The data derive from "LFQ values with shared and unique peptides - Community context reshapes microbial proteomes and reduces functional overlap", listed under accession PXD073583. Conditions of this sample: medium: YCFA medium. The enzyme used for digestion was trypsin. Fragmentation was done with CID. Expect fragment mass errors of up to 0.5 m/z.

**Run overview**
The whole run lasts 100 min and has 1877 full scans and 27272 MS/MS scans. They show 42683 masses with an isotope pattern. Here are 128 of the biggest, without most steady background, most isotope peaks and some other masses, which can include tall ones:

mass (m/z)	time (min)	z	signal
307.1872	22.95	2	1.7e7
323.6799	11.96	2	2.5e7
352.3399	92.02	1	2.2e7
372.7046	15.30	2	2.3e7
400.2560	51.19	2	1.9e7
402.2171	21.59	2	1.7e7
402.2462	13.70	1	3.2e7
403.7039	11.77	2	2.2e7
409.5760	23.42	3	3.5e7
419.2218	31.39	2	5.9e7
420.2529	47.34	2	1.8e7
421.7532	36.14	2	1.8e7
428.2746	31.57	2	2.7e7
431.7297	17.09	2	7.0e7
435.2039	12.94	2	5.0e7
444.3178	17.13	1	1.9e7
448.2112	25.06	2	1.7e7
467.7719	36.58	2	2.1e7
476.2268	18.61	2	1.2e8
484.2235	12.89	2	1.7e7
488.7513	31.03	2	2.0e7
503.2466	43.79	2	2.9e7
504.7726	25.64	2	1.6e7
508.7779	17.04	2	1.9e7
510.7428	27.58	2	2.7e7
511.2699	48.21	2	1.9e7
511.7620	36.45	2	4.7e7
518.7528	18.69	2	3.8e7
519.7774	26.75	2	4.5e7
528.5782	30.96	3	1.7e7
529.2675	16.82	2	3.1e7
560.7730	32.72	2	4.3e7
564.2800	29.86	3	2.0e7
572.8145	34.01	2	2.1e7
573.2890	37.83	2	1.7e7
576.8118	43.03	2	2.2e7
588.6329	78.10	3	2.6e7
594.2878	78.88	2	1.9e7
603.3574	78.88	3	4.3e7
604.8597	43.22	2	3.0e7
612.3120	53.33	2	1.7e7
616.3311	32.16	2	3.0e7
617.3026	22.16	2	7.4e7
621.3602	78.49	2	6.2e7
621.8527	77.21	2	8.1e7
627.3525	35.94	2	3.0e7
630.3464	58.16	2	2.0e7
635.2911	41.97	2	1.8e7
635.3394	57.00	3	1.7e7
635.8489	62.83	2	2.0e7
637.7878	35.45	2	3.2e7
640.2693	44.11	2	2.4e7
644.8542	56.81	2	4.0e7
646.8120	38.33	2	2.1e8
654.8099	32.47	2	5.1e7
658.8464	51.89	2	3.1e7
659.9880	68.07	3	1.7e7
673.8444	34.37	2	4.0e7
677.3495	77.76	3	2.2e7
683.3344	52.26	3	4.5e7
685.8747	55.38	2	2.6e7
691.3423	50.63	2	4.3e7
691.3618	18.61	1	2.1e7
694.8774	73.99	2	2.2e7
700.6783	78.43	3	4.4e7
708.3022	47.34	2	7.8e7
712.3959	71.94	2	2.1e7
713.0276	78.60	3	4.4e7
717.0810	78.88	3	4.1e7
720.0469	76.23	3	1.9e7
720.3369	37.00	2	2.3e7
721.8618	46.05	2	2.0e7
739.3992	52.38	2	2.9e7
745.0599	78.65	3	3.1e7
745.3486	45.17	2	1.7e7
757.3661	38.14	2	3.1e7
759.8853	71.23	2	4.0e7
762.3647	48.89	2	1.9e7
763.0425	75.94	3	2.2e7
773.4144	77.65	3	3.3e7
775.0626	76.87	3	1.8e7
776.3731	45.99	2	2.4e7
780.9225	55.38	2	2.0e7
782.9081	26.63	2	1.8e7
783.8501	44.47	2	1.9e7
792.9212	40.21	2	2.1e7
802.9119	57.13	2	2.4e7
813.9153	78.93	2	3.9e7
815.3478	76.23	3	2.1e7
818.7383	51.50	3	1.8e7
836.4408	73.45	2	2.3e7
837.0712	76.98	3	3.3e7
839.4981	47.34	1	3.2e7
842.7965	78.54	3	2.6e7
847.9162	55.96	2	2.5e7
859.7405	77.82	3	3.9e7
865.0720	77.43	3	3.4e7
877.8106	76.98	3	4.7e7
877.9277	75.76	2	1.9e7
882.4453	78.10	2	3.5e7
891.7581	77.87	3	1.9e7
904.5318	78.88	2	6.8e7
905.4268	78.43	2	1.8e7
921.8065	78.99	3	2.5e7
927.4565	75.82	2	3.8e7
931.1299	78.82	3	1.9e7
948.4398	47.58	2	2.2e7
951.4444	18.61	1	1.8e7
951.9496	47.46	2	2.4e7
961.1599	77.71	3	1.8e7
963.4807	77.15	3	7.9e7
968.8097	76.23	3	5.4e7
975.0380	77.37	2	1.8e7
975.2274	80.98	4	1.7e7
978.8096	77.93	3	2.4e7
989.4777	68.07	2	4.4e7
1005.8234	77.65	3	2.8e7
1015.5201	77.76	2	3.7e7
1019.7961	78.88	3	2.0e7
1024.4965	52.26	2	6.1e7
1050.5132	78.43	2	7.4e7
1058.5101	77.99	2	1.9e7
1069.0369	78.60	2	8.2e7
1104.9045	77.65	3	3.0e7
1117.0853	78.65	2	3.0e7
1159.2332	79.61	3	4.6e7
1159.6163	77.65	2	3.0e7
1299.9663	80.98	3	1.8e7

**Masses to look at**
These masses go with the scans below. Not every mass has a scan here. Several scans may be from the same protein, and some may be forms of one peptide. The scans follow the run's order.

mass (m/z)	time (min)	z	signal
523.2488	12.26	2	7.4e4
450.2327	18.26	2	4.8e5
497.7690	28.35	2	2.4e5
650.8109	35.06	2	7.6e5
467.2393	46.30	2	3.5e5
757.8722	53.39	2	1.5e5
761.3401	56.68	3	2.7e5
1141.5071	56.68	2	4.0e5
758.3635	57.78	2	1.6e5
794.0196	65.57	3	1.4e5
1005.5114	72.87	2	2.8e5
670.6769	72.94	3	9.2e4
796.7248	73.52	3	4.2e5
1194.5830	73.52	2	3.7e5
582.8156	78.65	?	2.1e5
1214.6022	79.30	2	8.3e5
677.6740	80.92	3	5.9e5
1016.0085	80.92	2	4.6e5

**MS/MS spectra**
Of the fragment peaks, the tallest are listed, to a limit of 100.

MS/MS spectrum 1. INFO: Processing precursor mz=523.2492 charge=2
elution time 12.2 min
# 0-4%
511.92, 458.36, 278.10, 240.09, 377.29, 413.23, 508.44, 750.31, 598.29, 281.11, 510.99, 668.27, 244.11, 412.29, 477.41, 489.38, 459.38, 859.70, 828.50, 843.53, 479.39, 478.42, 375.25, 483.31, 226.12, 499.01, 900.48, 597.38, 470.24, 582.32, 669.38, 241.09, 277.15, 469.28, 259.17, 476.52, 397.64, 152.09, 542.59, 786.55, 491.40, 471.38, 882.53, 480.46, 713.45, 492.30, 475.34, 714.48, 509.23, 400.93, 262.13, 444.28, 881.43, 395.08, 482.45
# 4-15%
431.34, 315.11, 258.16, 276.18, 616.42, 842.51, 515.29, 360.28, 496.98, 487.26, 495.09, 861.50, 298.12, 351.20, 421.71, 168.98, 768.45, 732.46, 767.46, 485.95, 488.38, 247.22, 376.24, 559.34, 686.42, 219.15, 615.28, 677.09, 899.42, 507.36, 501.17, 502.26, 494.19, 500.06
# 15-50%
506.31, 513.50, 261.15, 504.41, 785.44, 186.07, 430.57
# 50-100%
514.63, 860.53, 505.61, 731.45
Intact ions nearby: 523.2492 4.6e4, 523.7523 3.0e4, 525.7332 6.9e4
Call: GQEN[Deamidated]GQAVNK, 99%
Source protein: Tagaturonate reductase (SAMN02745229_03996, A0A1M6FZE2, Butyrivibrio fibrisolvens)
Peak assignments: {"y2": 261.15, "y3": 360.28, "y4": 431.34, "y5": 559.34, "y6": 616.42, "y7": 731.45, "y8": 860.53, "b2": 186.07, "b3": 315.11, "b5": 487.26, "b6": 615.28, "b7": 686.42, "b8": 785.44, "b9": 899.42, "y8-H2O": 842.51, "b3-NH3": 298.12, "b4-H2O": 412.29, "b4-NH3": 413.23, "b5-NH3": 470.24, "b6-H2O": 597.38, "b6-NH3": 598.29, "b7-H2O": 668.27, "b8-H2O": 767.46, "b8-NH3": 768.45, "parent-H2O²⁺": 514.63, "y7 M+1": 732.46, "b8 M+1": 786.55, "y8 M+1": 861.50, "b9 M+1": 900.48}

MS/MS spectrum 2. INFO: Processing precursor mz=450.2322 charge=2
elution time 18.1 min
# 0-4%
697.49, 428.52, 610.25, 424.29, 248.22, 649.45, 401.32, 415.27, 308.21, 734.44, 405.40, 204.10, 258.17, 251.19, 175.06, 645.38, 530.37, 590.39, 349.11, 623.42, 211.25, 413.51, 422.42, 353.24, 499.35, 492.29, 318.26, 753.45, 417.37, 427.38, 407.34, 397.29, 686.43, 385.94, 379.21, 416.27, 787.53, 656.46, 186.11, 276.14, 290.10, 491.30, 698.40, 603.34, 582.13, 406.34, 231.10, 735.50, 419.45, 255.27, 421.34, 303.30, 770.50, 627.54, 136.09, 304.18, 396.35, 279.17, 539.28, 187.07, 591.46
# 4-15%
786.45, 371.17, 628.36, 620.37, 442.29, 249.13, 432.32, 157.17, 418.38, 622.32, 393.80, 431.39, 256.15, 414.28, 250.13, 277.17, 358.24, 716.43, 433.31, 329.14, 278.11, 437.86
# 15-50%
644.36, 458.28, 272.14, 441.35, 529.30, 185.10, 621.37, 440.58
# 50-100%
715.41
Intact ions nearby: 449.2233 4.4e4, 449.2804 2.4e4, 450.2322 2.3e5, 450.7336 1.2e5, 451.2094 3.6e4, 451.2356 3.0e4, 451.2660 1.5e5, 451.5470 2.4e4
Call: IAADAGEPR, 99%
Source protein: TPR repeat (SAMN02745229_00308, A0A1M5QGN3, Butyrivibrio fibrisolvens)
Peak assignments: {"y1": 175.06, "y2": 272.14, "y3": 401.32, "y4": 458.28, "y5": 529.30, "y6": 644.36, "y7": 715.41, "y7²⁺": 358.24, "y8": 786.45, "y8²⁺": 393.80, "b2": 185.10, "b4": 371.17, "b7": 628.36, "b5-H2O": 424.29, "b7-H2O": 610.25, "a5": 414.28, "a2 or y1-H2O": 157.17, "parent-H2O²⁺": 441.35, "y5 M+1": 530.37, "y6 M+1": 645.38, "y7 M+1": 716.43, "y8 M+1": 787.53}

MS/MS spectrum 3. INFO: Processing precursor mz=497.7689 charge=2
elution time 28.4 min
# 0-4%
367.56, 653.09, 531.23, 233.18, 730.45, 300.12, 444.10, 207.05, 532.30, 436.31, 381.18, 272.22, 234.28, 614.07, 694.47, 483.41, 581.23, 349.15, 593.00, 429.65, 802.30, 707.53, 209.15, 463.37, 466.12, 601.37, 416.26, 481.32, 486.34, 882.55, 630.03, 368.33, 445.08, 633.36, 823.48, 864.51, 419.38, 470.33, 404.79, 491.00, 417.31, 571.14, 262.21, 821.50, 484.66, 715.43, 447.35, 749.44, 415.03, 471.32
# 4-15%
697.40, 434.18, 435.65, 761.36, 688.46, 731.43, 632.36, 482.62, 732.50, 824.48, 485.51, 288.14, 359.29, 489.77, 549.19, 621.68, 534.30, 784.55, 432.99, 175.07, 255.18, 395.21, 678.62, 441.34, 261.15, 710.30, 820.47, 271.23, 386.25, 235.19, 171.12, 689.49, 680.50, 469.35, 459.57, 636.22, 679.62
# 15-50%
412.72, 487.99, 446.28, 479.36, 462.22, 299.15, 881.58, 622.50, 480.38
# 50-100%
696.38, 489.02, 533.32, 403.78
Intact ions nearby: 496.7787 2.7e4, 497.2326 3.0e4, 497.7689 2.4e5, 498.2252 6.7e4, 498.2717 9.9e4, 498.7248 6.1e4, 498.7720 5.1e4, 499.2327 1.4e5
Call: LGQYSSALR, 99%
Source protein: TPR repeat (SAMN02745229_00308, A0A1M5QGN3, Butyrivibrio fibrisolvens)
Peak assignments: {"y1": 175.07, "y2": 288.14, "y3": 359.29, "y4": 446.28, "y5": 533.32, "y6": 696.38, "y7": 824.48, "y7²⁺": 412.72, "y8": 881.58, "b2": 171.12, "b3": 299.15, "b4": 462.22, "b5": 549.19, "b6": 636.22, "b8": 820.47, "y7-H2O²⁺": 403.78, "b5-H2O": 531.23, "parent-H2O²⁺": 489.02, "y4 M+1": 447.35, "b4 M+1": 463.37, "y5 M+1": 534.30, "y6 M+1": 697.40, "b8 M+1": 821.50, "y8 M+1": 882.55}

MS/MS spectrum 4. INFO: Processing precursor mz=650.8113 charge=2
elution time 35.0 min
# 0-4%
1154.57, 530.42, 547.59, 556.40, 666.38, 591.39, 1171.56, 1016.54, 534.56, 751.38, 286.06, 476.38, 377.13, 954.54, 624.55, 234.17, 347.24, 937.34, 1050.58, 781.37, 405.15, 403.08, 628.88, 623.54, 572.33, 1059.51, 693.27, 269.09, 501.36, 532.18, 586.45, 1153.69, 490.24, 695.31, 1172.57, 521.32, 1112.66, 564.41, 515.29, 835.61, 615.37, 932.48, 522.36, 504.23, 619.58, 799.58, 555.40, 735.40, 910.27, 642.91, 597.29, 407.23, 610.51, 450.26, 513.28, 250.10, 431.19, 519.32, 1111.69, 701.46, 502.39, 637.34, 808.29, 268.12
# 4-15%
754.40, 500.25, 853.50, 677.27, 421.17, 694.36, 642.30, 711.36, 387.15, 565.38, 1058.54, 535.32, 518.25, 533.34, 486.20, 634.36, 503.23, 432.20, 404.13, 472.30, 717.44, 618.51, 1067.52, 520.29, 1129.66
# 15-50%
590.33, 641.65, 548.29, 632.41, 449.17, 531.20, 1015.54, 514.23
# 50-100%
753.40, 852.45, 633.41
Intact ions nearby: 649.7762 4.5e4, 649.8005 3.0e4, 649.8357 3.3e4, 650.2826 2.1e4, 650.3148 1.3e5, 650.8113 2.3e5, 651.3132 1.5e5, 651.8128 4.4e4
Call: GNNYVYGGELSK, 99%
Source protein: TPR repeat (SAMN02745229_00308, A0A1M5QGN3, Butyrivibrio fibrisolvens)
Peak assignments: {"y2": 234.17, "y3": 347.24, "y4": 476.38, "y5": 533.34, "y6": 590.33, "y7": 753.40, "y8": 852.45, "y9": 1015.54, "y10": 1129.66, "y10²⁺": 565.38, "b3": 286.06, "b4": 449.17, "b5": 548.29, "b6": 711.36, "b9": 954.54, "b10": 1067.52, "b11": 1154.57, "b4-NH3": 432.20, "b5-NH3": 531.20, "b6-NH3": 694.36, "b7-NH3": 751.38, "b9-NH3": 937.34, "a4": 421.17, "a5": 520.29, "parent-H2O²⁺": 641.65, "b4 M+1": 450.26, "b5-NH3 M+1": 532.18, "y6 M+1": 591.39, "b6-NH3 M+1": 695.31, "y7 M+1": 754.40, "y8 M+1": 853.50, "y9 M+1": 1016.54}

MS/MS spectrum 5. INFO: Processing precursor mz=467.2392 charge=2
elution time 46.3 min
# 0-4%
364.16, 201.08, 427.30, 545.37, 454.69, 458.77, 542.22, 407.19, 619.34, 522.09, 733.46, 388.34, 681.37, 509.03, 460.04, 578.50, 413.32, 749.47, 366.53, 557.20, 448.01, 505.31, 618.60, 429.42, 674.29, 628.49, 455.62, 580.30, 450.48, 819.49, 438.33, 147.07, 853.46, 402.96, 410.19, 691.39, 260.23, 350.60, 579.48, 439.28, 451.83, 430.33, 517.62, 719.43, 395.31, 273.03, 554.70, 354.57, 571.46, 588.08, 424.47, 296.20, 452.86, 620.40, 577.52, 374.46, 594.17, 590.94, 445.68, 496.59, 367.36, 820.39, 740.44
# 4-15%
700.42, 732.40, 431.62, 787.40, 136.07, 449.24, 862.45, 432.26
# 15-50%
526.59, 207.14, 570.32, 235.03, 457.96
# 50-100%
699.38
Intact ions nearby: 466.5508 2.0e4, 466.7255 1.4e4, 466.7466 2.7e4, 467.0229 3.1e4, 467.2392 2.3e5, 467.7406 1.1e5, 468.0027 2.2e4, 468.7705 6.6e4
Call: AYEYFLK, 99%
Source protein: TPR repeat (SAMN02745229_00308, A0A1M5QGN3, Butyrivibrio fibrisolvens)
Peak assignments: {"y3": 407.19, "y4": 570.32, "y5": 699.38, "y6": 862.45, "b2": 235.03, "b3": 364.16, "b6": 787.40, "y5-H2O": 681.37, "a2": 207.14, "parent-H2O²⁺": 457.96, "immonium Y": 136.07, "y4 M+1": 571.46, "y5 M+1": 700.42}

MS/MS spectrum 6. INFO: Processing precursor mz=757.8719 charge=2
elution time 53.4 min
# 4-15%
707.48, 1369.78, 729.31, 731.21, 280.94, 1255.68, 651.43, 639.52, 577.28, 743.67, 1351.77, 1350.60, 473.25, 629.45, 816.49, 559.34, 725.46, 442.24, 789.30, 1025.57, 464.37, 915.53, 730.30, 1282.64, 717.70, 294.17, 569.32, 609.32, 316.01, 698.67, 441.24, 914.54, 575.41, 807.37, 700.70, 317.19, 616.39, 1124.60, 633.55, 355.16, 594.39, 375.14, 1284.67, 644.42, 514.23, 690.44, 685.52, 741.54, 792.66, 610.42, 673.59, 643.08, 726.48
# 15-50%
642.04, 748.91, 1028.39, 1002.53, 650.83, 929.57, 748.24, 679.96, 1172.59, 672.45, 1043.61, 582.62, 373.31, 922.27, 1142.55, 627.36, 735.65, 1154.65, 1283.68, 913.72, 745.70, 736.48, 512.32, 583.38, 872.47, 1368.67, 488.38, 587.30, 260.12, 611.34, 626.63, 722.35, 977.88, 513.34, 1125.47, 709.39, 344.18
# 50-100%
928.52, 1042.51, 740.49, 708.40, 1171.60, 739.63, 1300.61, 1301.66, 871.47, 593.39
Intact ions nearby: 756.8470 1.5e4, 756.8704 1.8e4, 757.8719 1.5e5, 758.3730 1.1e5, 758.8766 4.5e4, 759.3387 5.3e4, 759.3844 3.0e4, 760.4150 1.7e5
Call: TLEENGYDGYLLK, 99%
Source protein: Tagaturonate reductase (SAMN02745229_03996, A0A1M6FZE2, Butyrivibrio fibrisolvens)
Peak assignments: {"y2": 260.12, "y3": 373.31, "y5": 593.39, "y6": 708.40, "y7": 871.47, "y8": 928.52, "y9": 1042.51, "y10": 1171.60, "y11": 1300.61, "y11²⁺": 650.83, "y12²⁺": 707.48, "b3": 344.18, "b4": 473.25, "b5": 587.30, "b7": 807.37, "b10": 1142.55, "b12": 1368.67, "y5-H2O": 575.41, "y6-H2O": 690.44, "y11-H2O": 1282.64, "b5-H2O": 569.32, "b10-NH3": 1125.47, "b12-H2O": 1350.60, "a5": 559.34, "parent-H2O²⁺": 748.91, "y5 M+1": 594.39, "y6 M+1": 709.39, "y7 M+1": 872.47, "y8 M+1": 929.57, "y9 M+1": 1043.61, "y10 M+1": 1172.59, "y11 M+1": 1301.66, "b12 M+1": 1369.78}

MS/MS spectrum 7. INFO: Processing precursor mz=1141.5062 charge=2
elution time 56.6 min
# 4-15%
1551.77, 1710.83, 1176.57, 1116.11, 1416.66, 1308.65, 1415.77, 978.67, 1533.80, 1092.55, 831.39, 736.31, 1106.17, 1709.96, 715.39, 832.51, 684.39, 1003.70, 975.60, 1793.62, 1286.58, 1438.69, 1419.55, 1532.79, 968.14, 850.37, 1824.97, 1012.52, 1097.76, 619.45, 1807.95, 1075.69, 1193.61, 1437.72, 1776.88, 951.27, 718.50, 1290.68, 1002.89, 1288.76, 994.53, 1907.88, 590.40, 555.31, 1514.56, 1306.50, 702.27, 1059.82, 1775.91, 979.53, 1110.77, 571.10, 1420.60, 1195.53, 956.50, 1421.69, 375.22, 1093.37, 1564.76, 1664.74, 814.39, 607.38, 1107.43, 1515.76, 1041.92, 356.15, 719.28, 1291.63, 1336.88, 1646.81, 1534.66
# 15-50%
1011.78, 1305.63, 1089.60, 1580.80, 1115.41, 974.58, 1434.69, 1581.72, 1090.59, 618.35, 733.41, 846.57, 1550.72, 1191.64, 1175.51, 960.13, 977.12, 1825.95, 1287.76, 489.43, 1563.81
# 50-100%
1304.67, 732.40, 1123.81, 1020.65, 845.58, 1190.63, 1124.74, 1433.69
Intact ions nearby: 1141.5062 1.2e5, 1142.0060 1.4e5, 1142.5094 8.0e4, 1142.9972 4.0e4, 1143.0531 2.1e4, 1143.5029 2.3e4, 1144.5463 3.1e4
Call: EISQDEFENTDELNENLSR, 99%
Source protein: TPR repeat (SAMN02745229_00308, A0A1M5QGN3, Butyrivibrio fibrisolvens)
Peak assignments: {"y3": 375.22, "y4": 489.43, "y5": 618.35, "y6": 732.40, "y7": 845.58, "y8": 974.58, "y9": 1089.60, "y10": 1190.63, "y11": 1304.67, "y12": 1433.69, "y13": 1580.80, "y14": 1709.96, "y15": 1824.97, "y16²⁺": 977.12, "y17²⁺": 1020.65, "b6": 702.27, "b8": 978.67, "b9": 1092.55, "b10": 1193.61, "b11": 1308.65, "b12": 1437.72, "b13": 1550.72, "b14": 1664.74, "b16": 1907.88, "y6-NH3": 715.39, "y8-H2O": 956.50, "y11-H2O": 1286.58, "y12-H2O": 1415.77, "y12-NH3": 1416.66, "y13-NH3": 1563.81, "y15-NH3": 1807.95, "y16-H2O²⁺": 968.14, "b5-H2O": 555.31, "b6-H2O": 684.39, "b7-H2O": 831.39, "b10-H2O": 1175.51, "b11-H2O": 1290.68, "b12-H2O": 1419.55, "b13-H2O": 1532.79, "b14-H2O": 1646.81, "b15-H2O": 1775.91, "b15-NH3": 1776.88, "y5 M+1": 619.45, "y6 M+1": 733.41, "y7 M+1": 846.57, "y8 M+1": 975.60, "b8 M+1": 979.53, "y9 M+1": 1090.59, "b9 M+1": 1093.37, "y10 M+1": 1191.64, "y11 M+1": 1305.63, "y12 M+1": 1434.69, "b13 M+1": 1551.77, "y13-NH3 M+1": 1564.76, "y13 M+1": 1581.72, "y14 M+1": 1710.83}

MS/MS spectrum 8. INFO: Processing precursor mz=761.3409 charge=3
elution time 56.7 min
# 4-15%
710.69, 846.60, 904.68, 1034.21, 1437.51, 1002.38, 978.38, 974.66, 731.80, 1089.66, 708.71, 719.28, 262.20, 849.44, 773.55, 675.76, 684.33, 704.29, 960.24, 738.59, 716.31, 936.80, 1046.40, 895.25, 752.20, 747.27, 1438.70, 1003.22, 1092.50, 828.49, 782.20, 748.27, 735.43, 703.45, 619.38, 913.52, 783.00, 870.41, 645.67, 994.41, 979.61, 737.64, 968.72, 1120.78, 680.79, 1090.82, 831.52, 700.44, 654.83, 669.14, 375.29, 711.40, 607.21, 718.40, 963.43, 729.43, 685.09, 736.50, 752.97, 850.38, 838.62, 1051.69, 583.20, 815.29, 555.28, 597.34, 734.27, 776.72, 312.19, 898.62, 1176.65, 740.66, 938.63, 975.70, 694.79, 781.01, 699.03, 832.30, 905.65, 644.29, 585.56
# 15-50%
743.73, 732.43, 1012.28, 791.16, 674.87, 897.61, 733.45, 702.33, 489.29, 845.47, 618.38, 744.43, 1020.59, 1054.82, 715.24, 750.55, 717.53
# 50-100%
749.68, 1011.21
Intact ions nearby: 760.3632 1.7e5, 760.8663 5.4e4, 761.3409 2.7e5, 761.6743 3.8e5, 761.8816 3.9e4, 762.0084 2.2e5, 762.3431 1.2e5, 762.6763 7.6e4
Same neutral mass as scan 7, at another charge and at about the same time. Shared peaks include scan 7's y3, y4, y5, y6, y7, y8, y9 and y17²⁺.
Call: EISQDEFENTDELNENLSR, 99%
Source protein: TPR repeat (SAMN02745229_00308, A0A1M5QGN3, Butyrivibrio fibrisolvens)
Peak assignments: {"y2": 262.20, "y3": 375.29, "y4": 489.29, "y5": 618.38, "y6": 732.43, "y7": 845.47, "y8": 974.66, "y9": 1089.66, "y12²⁺": 717.53, "y13²⁺": 791.16, "y17²⁺": 1020.59, "b6": 702.33, "b7": 849.44, "b8": 978.38, "b9": 1092.50, "b10²⁺": 597.34, "b11²⁺": 654.83, "b12": 1437.51, "b12²⁺": 719.28, "b15²⁺": 897.61, "b17²⁺": 1011.21, "b18²⁺": 1054.82, "y7-NH3": 828.49, "b3-H2O": 312.19, "b5-H2O": 555.28, "b6-H2O": 684.33, "y5 M+1": 619.38, "b6 M+1": 703.45, "y6 M+1": 733.45, "b7 M+1": 850.38, "y8 M+1": 975.70, "y9 M+1": 1090.82, "b12 M+1": 1438.70}

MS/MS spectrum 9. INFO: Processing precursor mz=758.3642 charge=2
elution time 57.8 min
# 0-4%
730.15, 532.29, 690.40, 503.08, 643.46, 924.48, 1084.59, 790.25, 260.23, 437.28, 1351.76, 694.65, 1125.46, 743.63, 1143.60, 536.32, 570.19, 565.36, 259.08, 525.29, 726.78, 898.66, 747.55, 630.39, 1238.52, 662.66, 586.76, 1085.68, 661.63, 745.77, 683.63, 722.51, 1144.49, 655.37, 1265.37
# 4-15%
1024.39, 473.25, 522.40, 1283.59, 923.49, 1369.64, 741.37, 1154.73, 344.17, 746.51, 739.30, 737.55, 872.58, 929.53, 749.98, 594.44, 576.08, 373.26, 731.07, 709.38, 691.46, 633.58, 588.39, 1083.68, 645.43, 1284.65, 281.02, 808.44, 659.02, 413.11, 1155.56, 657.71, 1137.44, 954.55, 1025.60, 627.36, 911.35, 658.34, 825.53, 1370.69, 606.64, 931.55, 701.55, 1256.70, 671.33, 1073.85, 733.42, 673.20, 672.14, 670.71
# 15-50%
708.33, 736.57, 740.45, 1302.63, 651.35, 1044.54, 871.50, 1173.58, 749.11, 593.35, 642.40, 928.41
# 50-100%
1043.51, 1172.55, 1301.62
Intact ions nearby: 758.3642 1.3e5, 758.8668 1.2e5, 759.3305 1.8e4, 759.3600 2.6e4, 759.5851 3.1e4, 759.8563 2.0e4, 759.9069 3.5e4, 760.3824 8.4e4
Relative to scan 6, the neutral mass is about 0.98 Da heavier. Shared peaks include that scan's b3, b4, y2, y3, y5, y6, y7 and y8.
Call: TLEEN[Deamidated]GYDGYLLK, 99%
Source protein: Tagaturonate reductase (SAMN02745229_03996, A0A1M6FZE2, Butyrivibrio fibrisolvens)
Peak assignments: {"y2": 260.23, "y3": 373.26, "y4": 536.32, "y5": 593.35, "y6": 708.33, "y7": 871.50, "y8": 928.41, "y9": 1043.51, "y9²⁺": 522.40, "y10": 1172.55, "y11": 1301.62, "y11²⁺": 651.35, "b3": 344.17, "b4": 473.25, "b5": 588.39, "b6": 645.43, "b7": 808.44, "b8": 923.49, "b10": 1143.60, "b12": 1369.64, "y6-H2O": 690.40, "y6-NH3": 691.46, "y11-H2O": 1283.59, "y11-H2O²⁺": 642.40, "b5-H2O": 570.19, "b6-H2O": 627.36, "b7-H2O": 790.25, "b10-H2O": 1125.46, "b11-H2O": 1238.52, "y5 M+1": 594.44, "y6 M+1": 709.38, "y7 M+1": 872.58, "b8 M+1": 924.48, "y8 M+1": 929.53, "y9 M+1": 1044.54, "b10 M+1": 1144.49, "y10 M+1": 1173.58, "y11 M+1": 1302.63, "b12 M+1": 1370.69}

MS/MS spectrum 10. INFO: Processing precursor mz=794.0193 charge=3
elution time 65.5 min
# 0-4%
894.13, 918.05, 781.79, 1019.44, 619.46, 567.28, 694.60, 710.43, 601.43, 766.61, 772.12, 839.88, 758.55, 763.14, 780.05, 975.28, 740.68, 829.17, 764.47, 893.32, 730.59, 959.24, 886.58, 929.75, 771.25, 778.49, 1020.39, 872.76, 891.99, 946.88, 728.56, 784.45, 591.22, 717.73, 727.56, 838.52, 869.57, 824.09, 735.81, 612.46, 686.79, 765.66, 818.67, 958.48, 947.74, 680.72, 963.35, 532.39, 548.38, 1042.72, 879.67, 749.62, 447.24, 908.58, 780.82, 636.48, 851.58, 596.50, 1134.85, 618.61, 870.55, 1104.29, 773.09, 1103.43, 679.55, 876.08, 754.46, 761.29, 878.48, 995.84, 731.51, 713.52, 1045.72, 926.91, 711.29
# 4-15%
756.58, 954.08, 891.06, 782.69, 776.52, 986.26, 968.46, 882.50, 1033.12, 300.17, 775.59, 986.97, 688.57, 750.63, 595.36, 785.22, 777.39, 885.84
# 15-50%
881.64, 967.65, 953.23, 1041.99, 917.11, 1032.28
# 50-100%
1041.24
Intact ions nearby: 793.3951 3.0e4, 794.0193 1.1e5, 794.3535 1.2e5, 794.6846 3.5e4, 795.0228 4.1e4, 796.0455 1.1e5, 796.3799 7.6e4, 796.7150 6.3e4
Call: LWFTAYSGRDDDDQDYSAVR, 99%
Source protein: TPR repeat (SAMN02745229_00308, A0A1M5QGN3, Butyrivibrio fibrisolvens)
Peak assignments: {"y5": 595.36, "y6": 710.43, "y7": 838.52, "y8": 953.23, "y15²⁺": 881.64, "y16²⁺": 917.11, "y17²⁺": 967.65, "y18²⁺": 1041.24, "b2": 300.17, "b5": 619.46, "b6": 782.69, "b7": 869.57, "y13²⁺ or y19³⁺": 756.58, "y18-H2O²⁺ or y18-NH3²⁺": 1032.28, "y5 M+1": 596.50, "y6 M+1": 711.29, "y8 M+1": 954.08}

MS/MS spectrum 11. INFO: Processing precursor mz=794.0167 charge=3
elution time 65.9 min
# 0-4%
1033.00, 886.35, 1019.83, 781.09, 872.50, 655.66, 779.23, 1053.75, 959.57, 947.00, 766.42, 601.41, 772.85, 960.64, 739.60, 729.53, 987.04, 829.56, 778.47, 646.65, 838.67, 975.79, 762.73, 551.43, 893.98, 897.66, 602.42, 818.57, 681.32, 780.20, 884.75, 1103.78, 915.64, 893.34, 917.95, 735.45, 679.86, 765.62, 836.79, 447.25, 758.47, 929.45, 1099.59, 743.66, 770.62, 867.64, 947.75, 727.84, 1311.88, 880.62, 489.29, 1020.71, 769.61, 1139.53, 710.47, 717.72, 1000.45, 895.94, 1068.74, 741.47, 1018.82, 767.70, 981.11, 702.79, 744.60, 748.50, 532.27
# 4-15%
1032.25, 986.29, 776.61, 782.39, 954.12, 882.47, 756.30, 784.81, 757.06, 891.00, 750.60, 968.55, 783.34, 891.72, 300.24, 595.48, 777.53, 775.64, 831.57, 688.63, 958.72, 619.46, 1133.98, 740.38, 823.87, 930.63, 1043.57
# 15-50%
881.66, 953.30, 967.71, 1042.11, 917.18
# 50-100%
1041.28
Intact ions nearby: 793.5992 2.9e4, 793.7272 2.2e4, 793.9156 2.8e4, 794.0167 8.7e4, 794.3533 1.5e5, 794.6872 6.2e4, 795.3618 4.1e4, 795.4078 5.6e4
The same precursor as scan 10 and at about the same time. The peaks in common include that scan's b6, y5, y6, y8, y15²⁺, y16²⁺, y17²⁺ and y18²⁺.
Call: LWFTAYSGRDDDDQDYSAVR, 99%
Source protein: TPR repeat (SAMN02745229_00308, A0A1M5QGN3, Butyrivibrio fibrisolvens)
Peak assignments: {"y5": 595.48, "y6": 710.47, "y8": 953.30, "y13²⁺": 756.30, "y15²⁺": 881.66, "y16²⁺": 917.18, "y17²⁺": 967.71, "y18²⁺": 1041.28, "b2": 300.24, "b3": 447.25, "b5": 619.46, "b6": 782.39, "y18-H2O²⁺": 1032.25, "b6 M+1": 783.34, "y8 M+1": 954.12}

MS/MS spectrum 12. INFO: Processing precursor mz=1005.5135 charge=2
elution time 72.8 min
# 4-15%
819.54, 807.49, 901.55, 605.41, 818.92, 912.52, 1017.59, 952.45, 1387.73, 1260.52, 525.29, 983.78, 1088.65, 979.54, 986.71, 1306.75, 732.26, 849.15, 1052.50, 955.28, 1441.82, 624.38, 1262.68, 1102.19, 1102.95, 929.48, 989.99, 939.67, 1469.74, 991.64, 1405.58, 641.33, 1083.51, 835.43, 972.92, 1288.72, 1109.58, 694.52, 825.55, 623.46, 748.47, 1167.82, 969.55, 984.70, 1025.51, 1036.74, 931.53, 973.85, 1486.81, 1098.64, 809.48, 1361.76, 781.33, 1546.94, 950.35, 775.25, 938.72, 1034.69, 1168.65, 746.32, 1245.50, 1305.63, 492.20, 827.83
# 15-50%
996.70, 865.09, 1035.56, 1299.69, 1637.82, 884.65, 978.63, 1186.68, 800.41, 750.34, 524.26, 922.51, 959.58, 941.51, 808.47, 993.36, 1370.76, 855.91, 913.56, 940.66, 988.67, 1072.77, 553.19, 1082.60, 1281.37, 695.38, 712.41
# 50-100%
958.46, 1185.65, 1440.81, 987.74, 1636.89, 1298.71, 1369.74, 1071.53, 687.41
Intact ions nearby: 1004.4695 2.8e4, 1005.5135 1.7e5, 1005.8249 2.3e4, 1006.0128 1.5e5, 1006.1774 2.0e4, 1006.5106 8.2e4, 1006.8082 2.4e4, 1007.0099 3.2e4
Call: QNMPVAALNLGTLYYEGR, 99%
Source protein: TPR repeat (SAMN02745229_00308, A0A1M5QGN3, Butyrivibrio fibrisolvens)
Peak assignments: {"y4": 524.26, "y5": 687.41, "y6": 800.41, "y7": 901.55, "y8": 958.46, "y9": 1071.53, "y10": 1185.65, "y11": 1298.71, "y12": 1369.74, "y13": 1440.81, "y15": 1636.89, "y15²⁺": 818.92, "y16²⁺": 884.65, "b6": 641.33, "b7": 712.41, "b8": 825.55, "b10": 1052.50, "b11": 1109.58, "b14": 1486.81, "b5-NH3": 553.19, "b6-NH3": 624.38, "b7-NH3": 695.38, "b8-H2O": 807.49, "b8-NH3": 808.47, "b9-NH3": 922.51, "b10-H2O": 1034.69, "b10-NH3": 1035.56, "b13-H2O": 1305.63, "b13-NH3": 1306.75, "b14-NH3": 1469.74, "y17²⁺ or y8-NH3": 941.51, "parent-H2O²⁺": 996.70, "b8-NH3 M+1": 809.48, "y8 M+1": 959.58, "b10-NH3 M+1": 1036.74, "y10 M+1": 1186.68, "y11 M+1": 1299.69, "y12 M+1": 1370.76, "y13 M+1": 1441.82, "y15 M+1": 1637.82}

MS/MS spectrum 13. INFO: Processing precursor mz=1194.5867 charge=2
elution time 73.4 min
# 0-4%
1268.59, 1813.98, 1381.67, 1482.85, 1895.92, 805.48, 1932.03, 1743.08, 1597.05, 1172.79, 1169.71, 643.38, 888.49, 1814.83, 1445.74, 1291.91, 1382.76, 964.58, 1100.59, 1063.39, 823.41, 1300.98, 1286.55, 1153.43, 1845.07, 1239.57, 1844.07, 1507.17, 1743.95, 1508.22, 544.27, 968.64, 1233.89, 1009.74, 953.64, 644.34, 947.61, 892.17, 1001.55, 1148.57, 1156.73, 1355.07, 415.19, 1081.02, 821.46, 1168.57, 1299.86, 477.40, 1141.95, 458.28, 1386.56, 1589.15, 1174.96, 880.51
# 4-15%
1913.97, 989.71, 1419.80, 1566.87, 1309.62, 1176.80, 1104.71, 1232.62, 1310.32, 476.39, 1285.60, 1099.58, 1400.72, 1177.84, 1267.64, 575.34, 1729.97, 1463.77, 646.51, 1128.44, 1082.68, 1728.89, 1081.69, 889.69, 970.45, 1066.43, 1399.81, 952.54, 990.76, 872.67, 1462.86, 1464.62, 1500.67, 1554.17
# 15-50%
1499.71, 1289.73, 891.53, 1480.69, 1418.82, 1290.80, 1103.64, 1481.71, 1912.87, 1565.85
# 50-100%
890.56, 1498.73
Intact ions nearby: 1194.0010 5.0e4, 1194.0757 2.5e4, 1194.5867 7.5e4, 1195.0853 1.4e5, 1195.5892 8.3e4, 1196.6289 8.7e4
Call: GTVISSDYFEGENVPFAVEVTK, 99%
Source protein: TPR repeat (SAMN02745229_00308, A0A1M5QGN3, Butyrivibrio fibrisolvens)
Peak assignments: {"y4": 476.39, "y5": 575.34, "y6": 646.51, "y8": 890.56, "y9": 989.71, "y10": 1103.64, "y11": 1232.62, "y12": 1289.73, "y13": 1418.82, "y14": 1565.85, "y15": 1728.89, "y16": 1844.07, "b8": 823.41, "b9": 970.45, "b10": 1099.58, "b12": 1285.60, "b13": 1399.81, "b14": 1498.73, "b17": 1813.98, "b18": 1912.87, "y13-H2O": 1400.72, "b8-H2O": 805.48, "b9-H2O": 952.54, "b12-H2O": 1267.64, "b13-H2O": 1381.67, "b14-H2O": 1480.69, "b18-NH3": 1895.92, "y4 M+1": 477.40, "y8 M+1": 891.53, "b9-H2O M+1": 953.64, "y9 M+1": 990.76, "b10 M+1": 1100.59, "y10 M+1": 1104.71, "b12-H2O M+1": 1268.59, "b12 M+1": 1286.55, "y12 M+1": 1290.80, "y13 M+1": 1419.80, "b14 M+1": 1499.71, "y14 M+1": 1566.87, "y15 M+1": 1729.97, "b17 M+1": 1814.83, "y16 M+1": 1845.07}

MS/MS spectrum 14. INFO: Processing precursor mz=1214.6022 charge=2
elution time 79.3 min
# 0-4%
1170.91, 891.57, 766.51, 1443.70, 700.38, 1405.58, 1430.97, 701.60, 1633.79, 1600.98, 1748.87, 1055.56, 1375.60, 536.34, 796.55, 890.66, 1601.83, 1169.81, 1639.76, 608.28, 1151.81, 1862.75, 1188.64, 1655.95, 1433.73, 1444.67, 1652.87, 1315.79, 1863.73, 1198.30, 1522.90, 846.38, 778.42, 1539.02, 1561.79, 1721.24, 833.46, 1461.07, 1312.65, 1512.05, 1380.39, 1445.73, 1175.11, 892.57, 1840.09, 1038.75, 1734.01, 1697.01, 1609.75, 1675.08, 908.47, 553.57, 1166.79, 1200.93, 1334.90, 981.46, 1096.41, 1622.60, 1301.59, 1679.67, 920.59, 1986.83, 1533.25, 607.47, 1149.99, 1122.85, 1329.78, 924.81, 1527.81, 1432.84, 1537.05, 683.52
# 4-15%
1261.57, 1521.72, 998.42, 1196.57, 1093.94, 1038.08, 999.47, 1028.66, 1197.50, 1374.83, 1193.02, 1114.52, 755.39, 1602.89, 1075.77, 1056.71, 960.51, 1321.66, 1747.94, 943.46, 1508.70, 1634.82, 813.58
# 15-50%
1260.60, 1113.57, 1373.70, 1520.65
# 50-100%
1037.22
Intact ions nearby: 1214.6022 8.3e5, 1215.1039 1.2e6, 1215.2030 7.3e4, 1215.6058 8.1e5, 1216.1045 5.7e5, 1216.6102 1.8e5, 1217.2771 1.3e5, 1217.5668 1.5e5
Call: ELIPIDNLFLFDGGEYQTSEK, 99%
Source protein: TPR repeat (SAMN02745229_00308, A0A1M5QGN3, Butyrivibrio fibrisolvens)
Peak assignments: {"y6": 755.39, "y9": 998.42, "y10": 1113.57, "y11": 1260.60, "y12": 1373.70, "y13": 1520.65, "y14": 1633.79, "y15": 1747.94, "y18²⁺": 1037.22, "y19²⁺": 1093.94, "b8": 908.47, "b9": 1055.56, "b11": 1315.79, "y9-NH3": 981.46, "y10-NH3": 1096.41, "b7-NH3": 778.42, "b8-H2O": 890.66, "b8-NH3": 891.57, "b9-NH3": 1038.75, "b14-NH3": 1527.81, "b15-H2O": 1655.95, "b8-NH3 M+1": 892.57, "y9 M+1": 999.47, "y10 M+1": 1114.52, "y11 M+1": 1261.57, "y12 M+1": 1374.83, "y13 M+1": 1521.72, "y15 M+1": 1748.87}

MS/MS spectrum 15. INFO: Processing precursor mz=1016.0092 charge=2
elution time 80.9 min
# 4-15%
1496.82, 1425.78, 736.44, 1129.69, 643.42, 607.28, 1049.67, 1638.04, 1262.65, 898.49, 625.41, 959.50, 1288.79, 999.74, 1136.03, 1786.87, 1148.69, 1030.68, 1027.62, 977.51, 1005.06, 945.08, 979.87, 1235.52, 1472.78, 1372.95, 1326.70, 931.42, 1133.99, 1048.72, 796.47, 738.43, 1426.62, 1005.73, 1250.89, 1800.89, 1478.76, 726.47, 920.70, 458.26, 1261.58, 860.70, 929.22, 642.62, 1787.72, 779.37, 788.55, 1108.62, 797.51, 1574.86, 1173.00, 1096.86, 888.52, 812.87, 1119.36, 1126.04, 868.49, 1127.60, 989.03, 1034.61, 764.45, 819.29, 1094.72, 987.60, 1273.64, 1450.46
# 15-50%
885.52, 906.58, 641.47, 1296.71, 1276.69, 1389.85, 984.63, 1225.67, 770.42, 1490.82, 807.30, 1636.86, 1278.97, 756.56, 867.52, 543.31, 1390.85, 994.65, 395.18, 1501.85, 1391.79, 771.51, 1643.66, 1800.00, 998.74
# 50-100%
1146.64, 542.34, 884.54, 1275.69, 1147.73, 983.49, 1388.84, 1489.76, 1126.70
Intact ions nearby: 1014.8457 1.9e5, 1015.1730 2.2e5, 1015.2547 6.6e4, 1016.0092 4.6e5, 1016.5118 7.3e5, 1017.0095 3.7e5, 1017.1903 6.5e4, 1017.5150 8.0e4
Call: ELASEILEYVNEVFYGR, 99%
Source protein: TPR repeat (SAMN02745229_00308, A0A1M5QGN3, Butyrivibrio fibrisolvens)
Peak assignments: {"y3": 395.18, "y4": 542.34, "y5": 641.47, "y6": 770.42, "y7": 884.54, "y8": 983.49, "y9": 1146.64, "y10": 1275.69, "y11": 1388.84, "y12": 1501.85, "b6": 643.42, "b7": 756.56, "b9": 1048.72, "b11": 1261.58, "b13": 1489.76, "b14": 1636.86, "b15": 1800.00, "b6-H2O": 625.41, "b7-H2O": 738.43, "b8-H2O": 867.52, "b9-H2O": 1030.68, "b10-H2O": 1129.69, "b13-NH3": 1472.78, "y4 M+1": 543.31, "y5 M+1": 642.62, "y6 M+1": 771.51, "b8-H2O M+1": 868.49, "y8 M+1": 984.63, "y10 M+1": 1276.69, "y11 M+1": 1389.85, "b13 M+1": 1490.82, "b14 M+1": 1638.04, "b15 M+1": 1800.89}

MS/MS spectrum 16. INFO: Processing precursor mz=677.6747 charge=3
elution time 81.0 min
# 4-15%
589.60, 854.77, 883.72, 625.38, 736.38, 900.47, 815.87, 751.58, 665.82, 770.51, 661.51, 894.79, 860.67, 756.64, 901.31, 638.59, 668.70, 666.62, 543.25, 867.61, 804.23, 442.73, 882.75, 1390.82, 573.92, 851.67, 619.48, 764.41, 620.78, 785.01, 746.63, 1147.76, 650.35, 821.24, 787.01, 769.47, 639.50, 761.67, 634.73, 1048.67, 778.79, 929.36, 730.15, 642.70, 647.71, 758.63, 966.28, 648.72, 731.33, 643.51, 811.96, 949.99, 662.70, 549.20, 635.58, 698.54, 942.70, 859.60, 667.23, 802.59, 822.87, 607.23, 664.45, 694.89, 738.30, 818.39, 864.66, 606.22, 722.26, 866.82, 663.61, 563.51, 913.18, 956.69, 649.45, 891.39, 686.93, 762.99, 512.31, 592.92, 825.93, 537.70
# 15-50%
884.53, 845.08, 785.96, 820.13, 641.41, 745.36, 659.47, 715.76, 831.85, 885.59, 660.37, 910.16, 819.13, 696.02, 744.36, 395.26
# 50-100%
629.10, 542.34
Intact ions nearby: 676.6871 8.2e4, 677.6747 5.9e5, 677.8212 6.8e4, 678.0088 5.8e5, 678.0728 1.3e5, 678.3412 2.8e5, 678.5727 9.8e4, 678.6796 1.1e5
The same neutral mass as scan 15, at another charge and at about the same time. Recurring here: that scan's b9, y3, y4, y5, y6 and y7.
Call: ELASEILEYVNEVFYGR, 99%
Source protein: TPR repeat (SAMN02745229_00308, A0A1M5QGN3, Butyrivibrio fibrisolvens)
Peak assignments: {"y3": 395.26, "y4": 542.34, "y5": 641.41, "y6": 770.51, "y7": 884.53, "y9²⁺": 573.92, "y10²⁺": 638.59, "y11²⁺": 694.89, "y12²⁺": 751.58, "y13²⁺": 815.87, "y14²⁺": 859.60, "b9": 1048.67, "b10": 1147.76, "b12": 1390.82, "b12²⁺": 696.02, "b13²⁺": 745.36, "b14²⁺": 819.13, "b15²⁺": 900.47, "b5-H2O": 512.31, "b6-H2O": 625.38, "y4 M+1": 543.25}

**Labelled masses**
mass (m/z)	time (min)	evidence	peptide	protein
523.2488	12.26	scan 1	GQEN[Deamidated]GQAVNK	Tagaturonate reductase (A0A1M6FZE2)
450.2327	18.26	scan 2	IAADAGEPR	TPR repeat (A0A1M5QGN3)
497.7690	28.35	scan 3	LGQYSSALR	TPR repeat (A0A1M5QGN3)
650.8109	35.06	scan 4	GNNYVYGGELSK	TPR repeat (A0A1M5QGN3)
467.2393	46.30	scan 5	AYEYFLK	TPR repeat (A0A1M5QGN3)
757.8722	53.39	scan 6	TLEENGYDGYLLK	Tagaturonate reductase (A0A1M6FZE2)
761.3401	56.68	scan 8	EISQDEFENTDELNENLSR	TPR repeat (A0A1M5QGN3)
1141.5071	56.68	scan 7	EISQDEFENTDELNENLSR	TPR repeat (A0A1M5QGN3)
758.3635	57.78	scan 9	TLEEN[Deamidated]GYDGYLLK	Tagaturonate reductase (A0A1M6FZE2)
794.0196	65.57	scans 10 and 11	LWFTAYSGRDDDDQDYSAVR	TPR repeat (A0A1M5QGN3)
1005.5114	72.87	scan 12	QNMPVAALNLGTLYYEGR	TPR repeat (A0A1M5QGN3)
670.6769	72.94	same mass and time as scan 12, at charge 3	QNMPVAALNLGTLYYEGR	TPR repeat (A0A1M5QGN3)
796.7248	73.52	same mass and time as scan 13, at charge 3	GTVISSDYFEGENVPFAVEVTK	TPR repeat (A0A1M5QGN3)
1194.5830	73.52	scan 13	GTVISSDYFEGENVPFAVEVTK	TPR repeat (A0A1M5QGN3)
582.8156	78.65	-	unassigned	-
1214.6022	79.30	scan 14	ELIPIDNLFLFDGGEYQTSEK	TPR repeat (A0A1M5QGN3)
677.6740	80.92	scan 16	ELASEILEYVNEVFYGR	TPR repeat (A0A1M5QGN3)
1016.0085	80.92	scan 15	ELASEILEYVNEVFYGR	TPR repeat (A0A1M5QGN3)

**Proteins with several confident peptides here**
- Scans 1, 6 and 9: 2 peptides of Tagaturonate reductase (SAMN02745229_03996, A0A1M6FZE2, Butyrivibrio fibrisolvens). These scans cover residues 8-20 and 84-93 of its 509 residues.
- Scans 2, 3, 4, 5, 7, 8, 10, 11, 12, 13, 14, 15 and 16: 10 peptides of TPR repeat (SAMN02745229_00308, A0A1M5QGN3, Butyrivibrio fibrisolvens). These scans cover residues 13-21, 36-55, 64-80, 102-113, 128-148, 195-216, 221-239, 290-307, 322-330 and 352-358 of its 478 residues.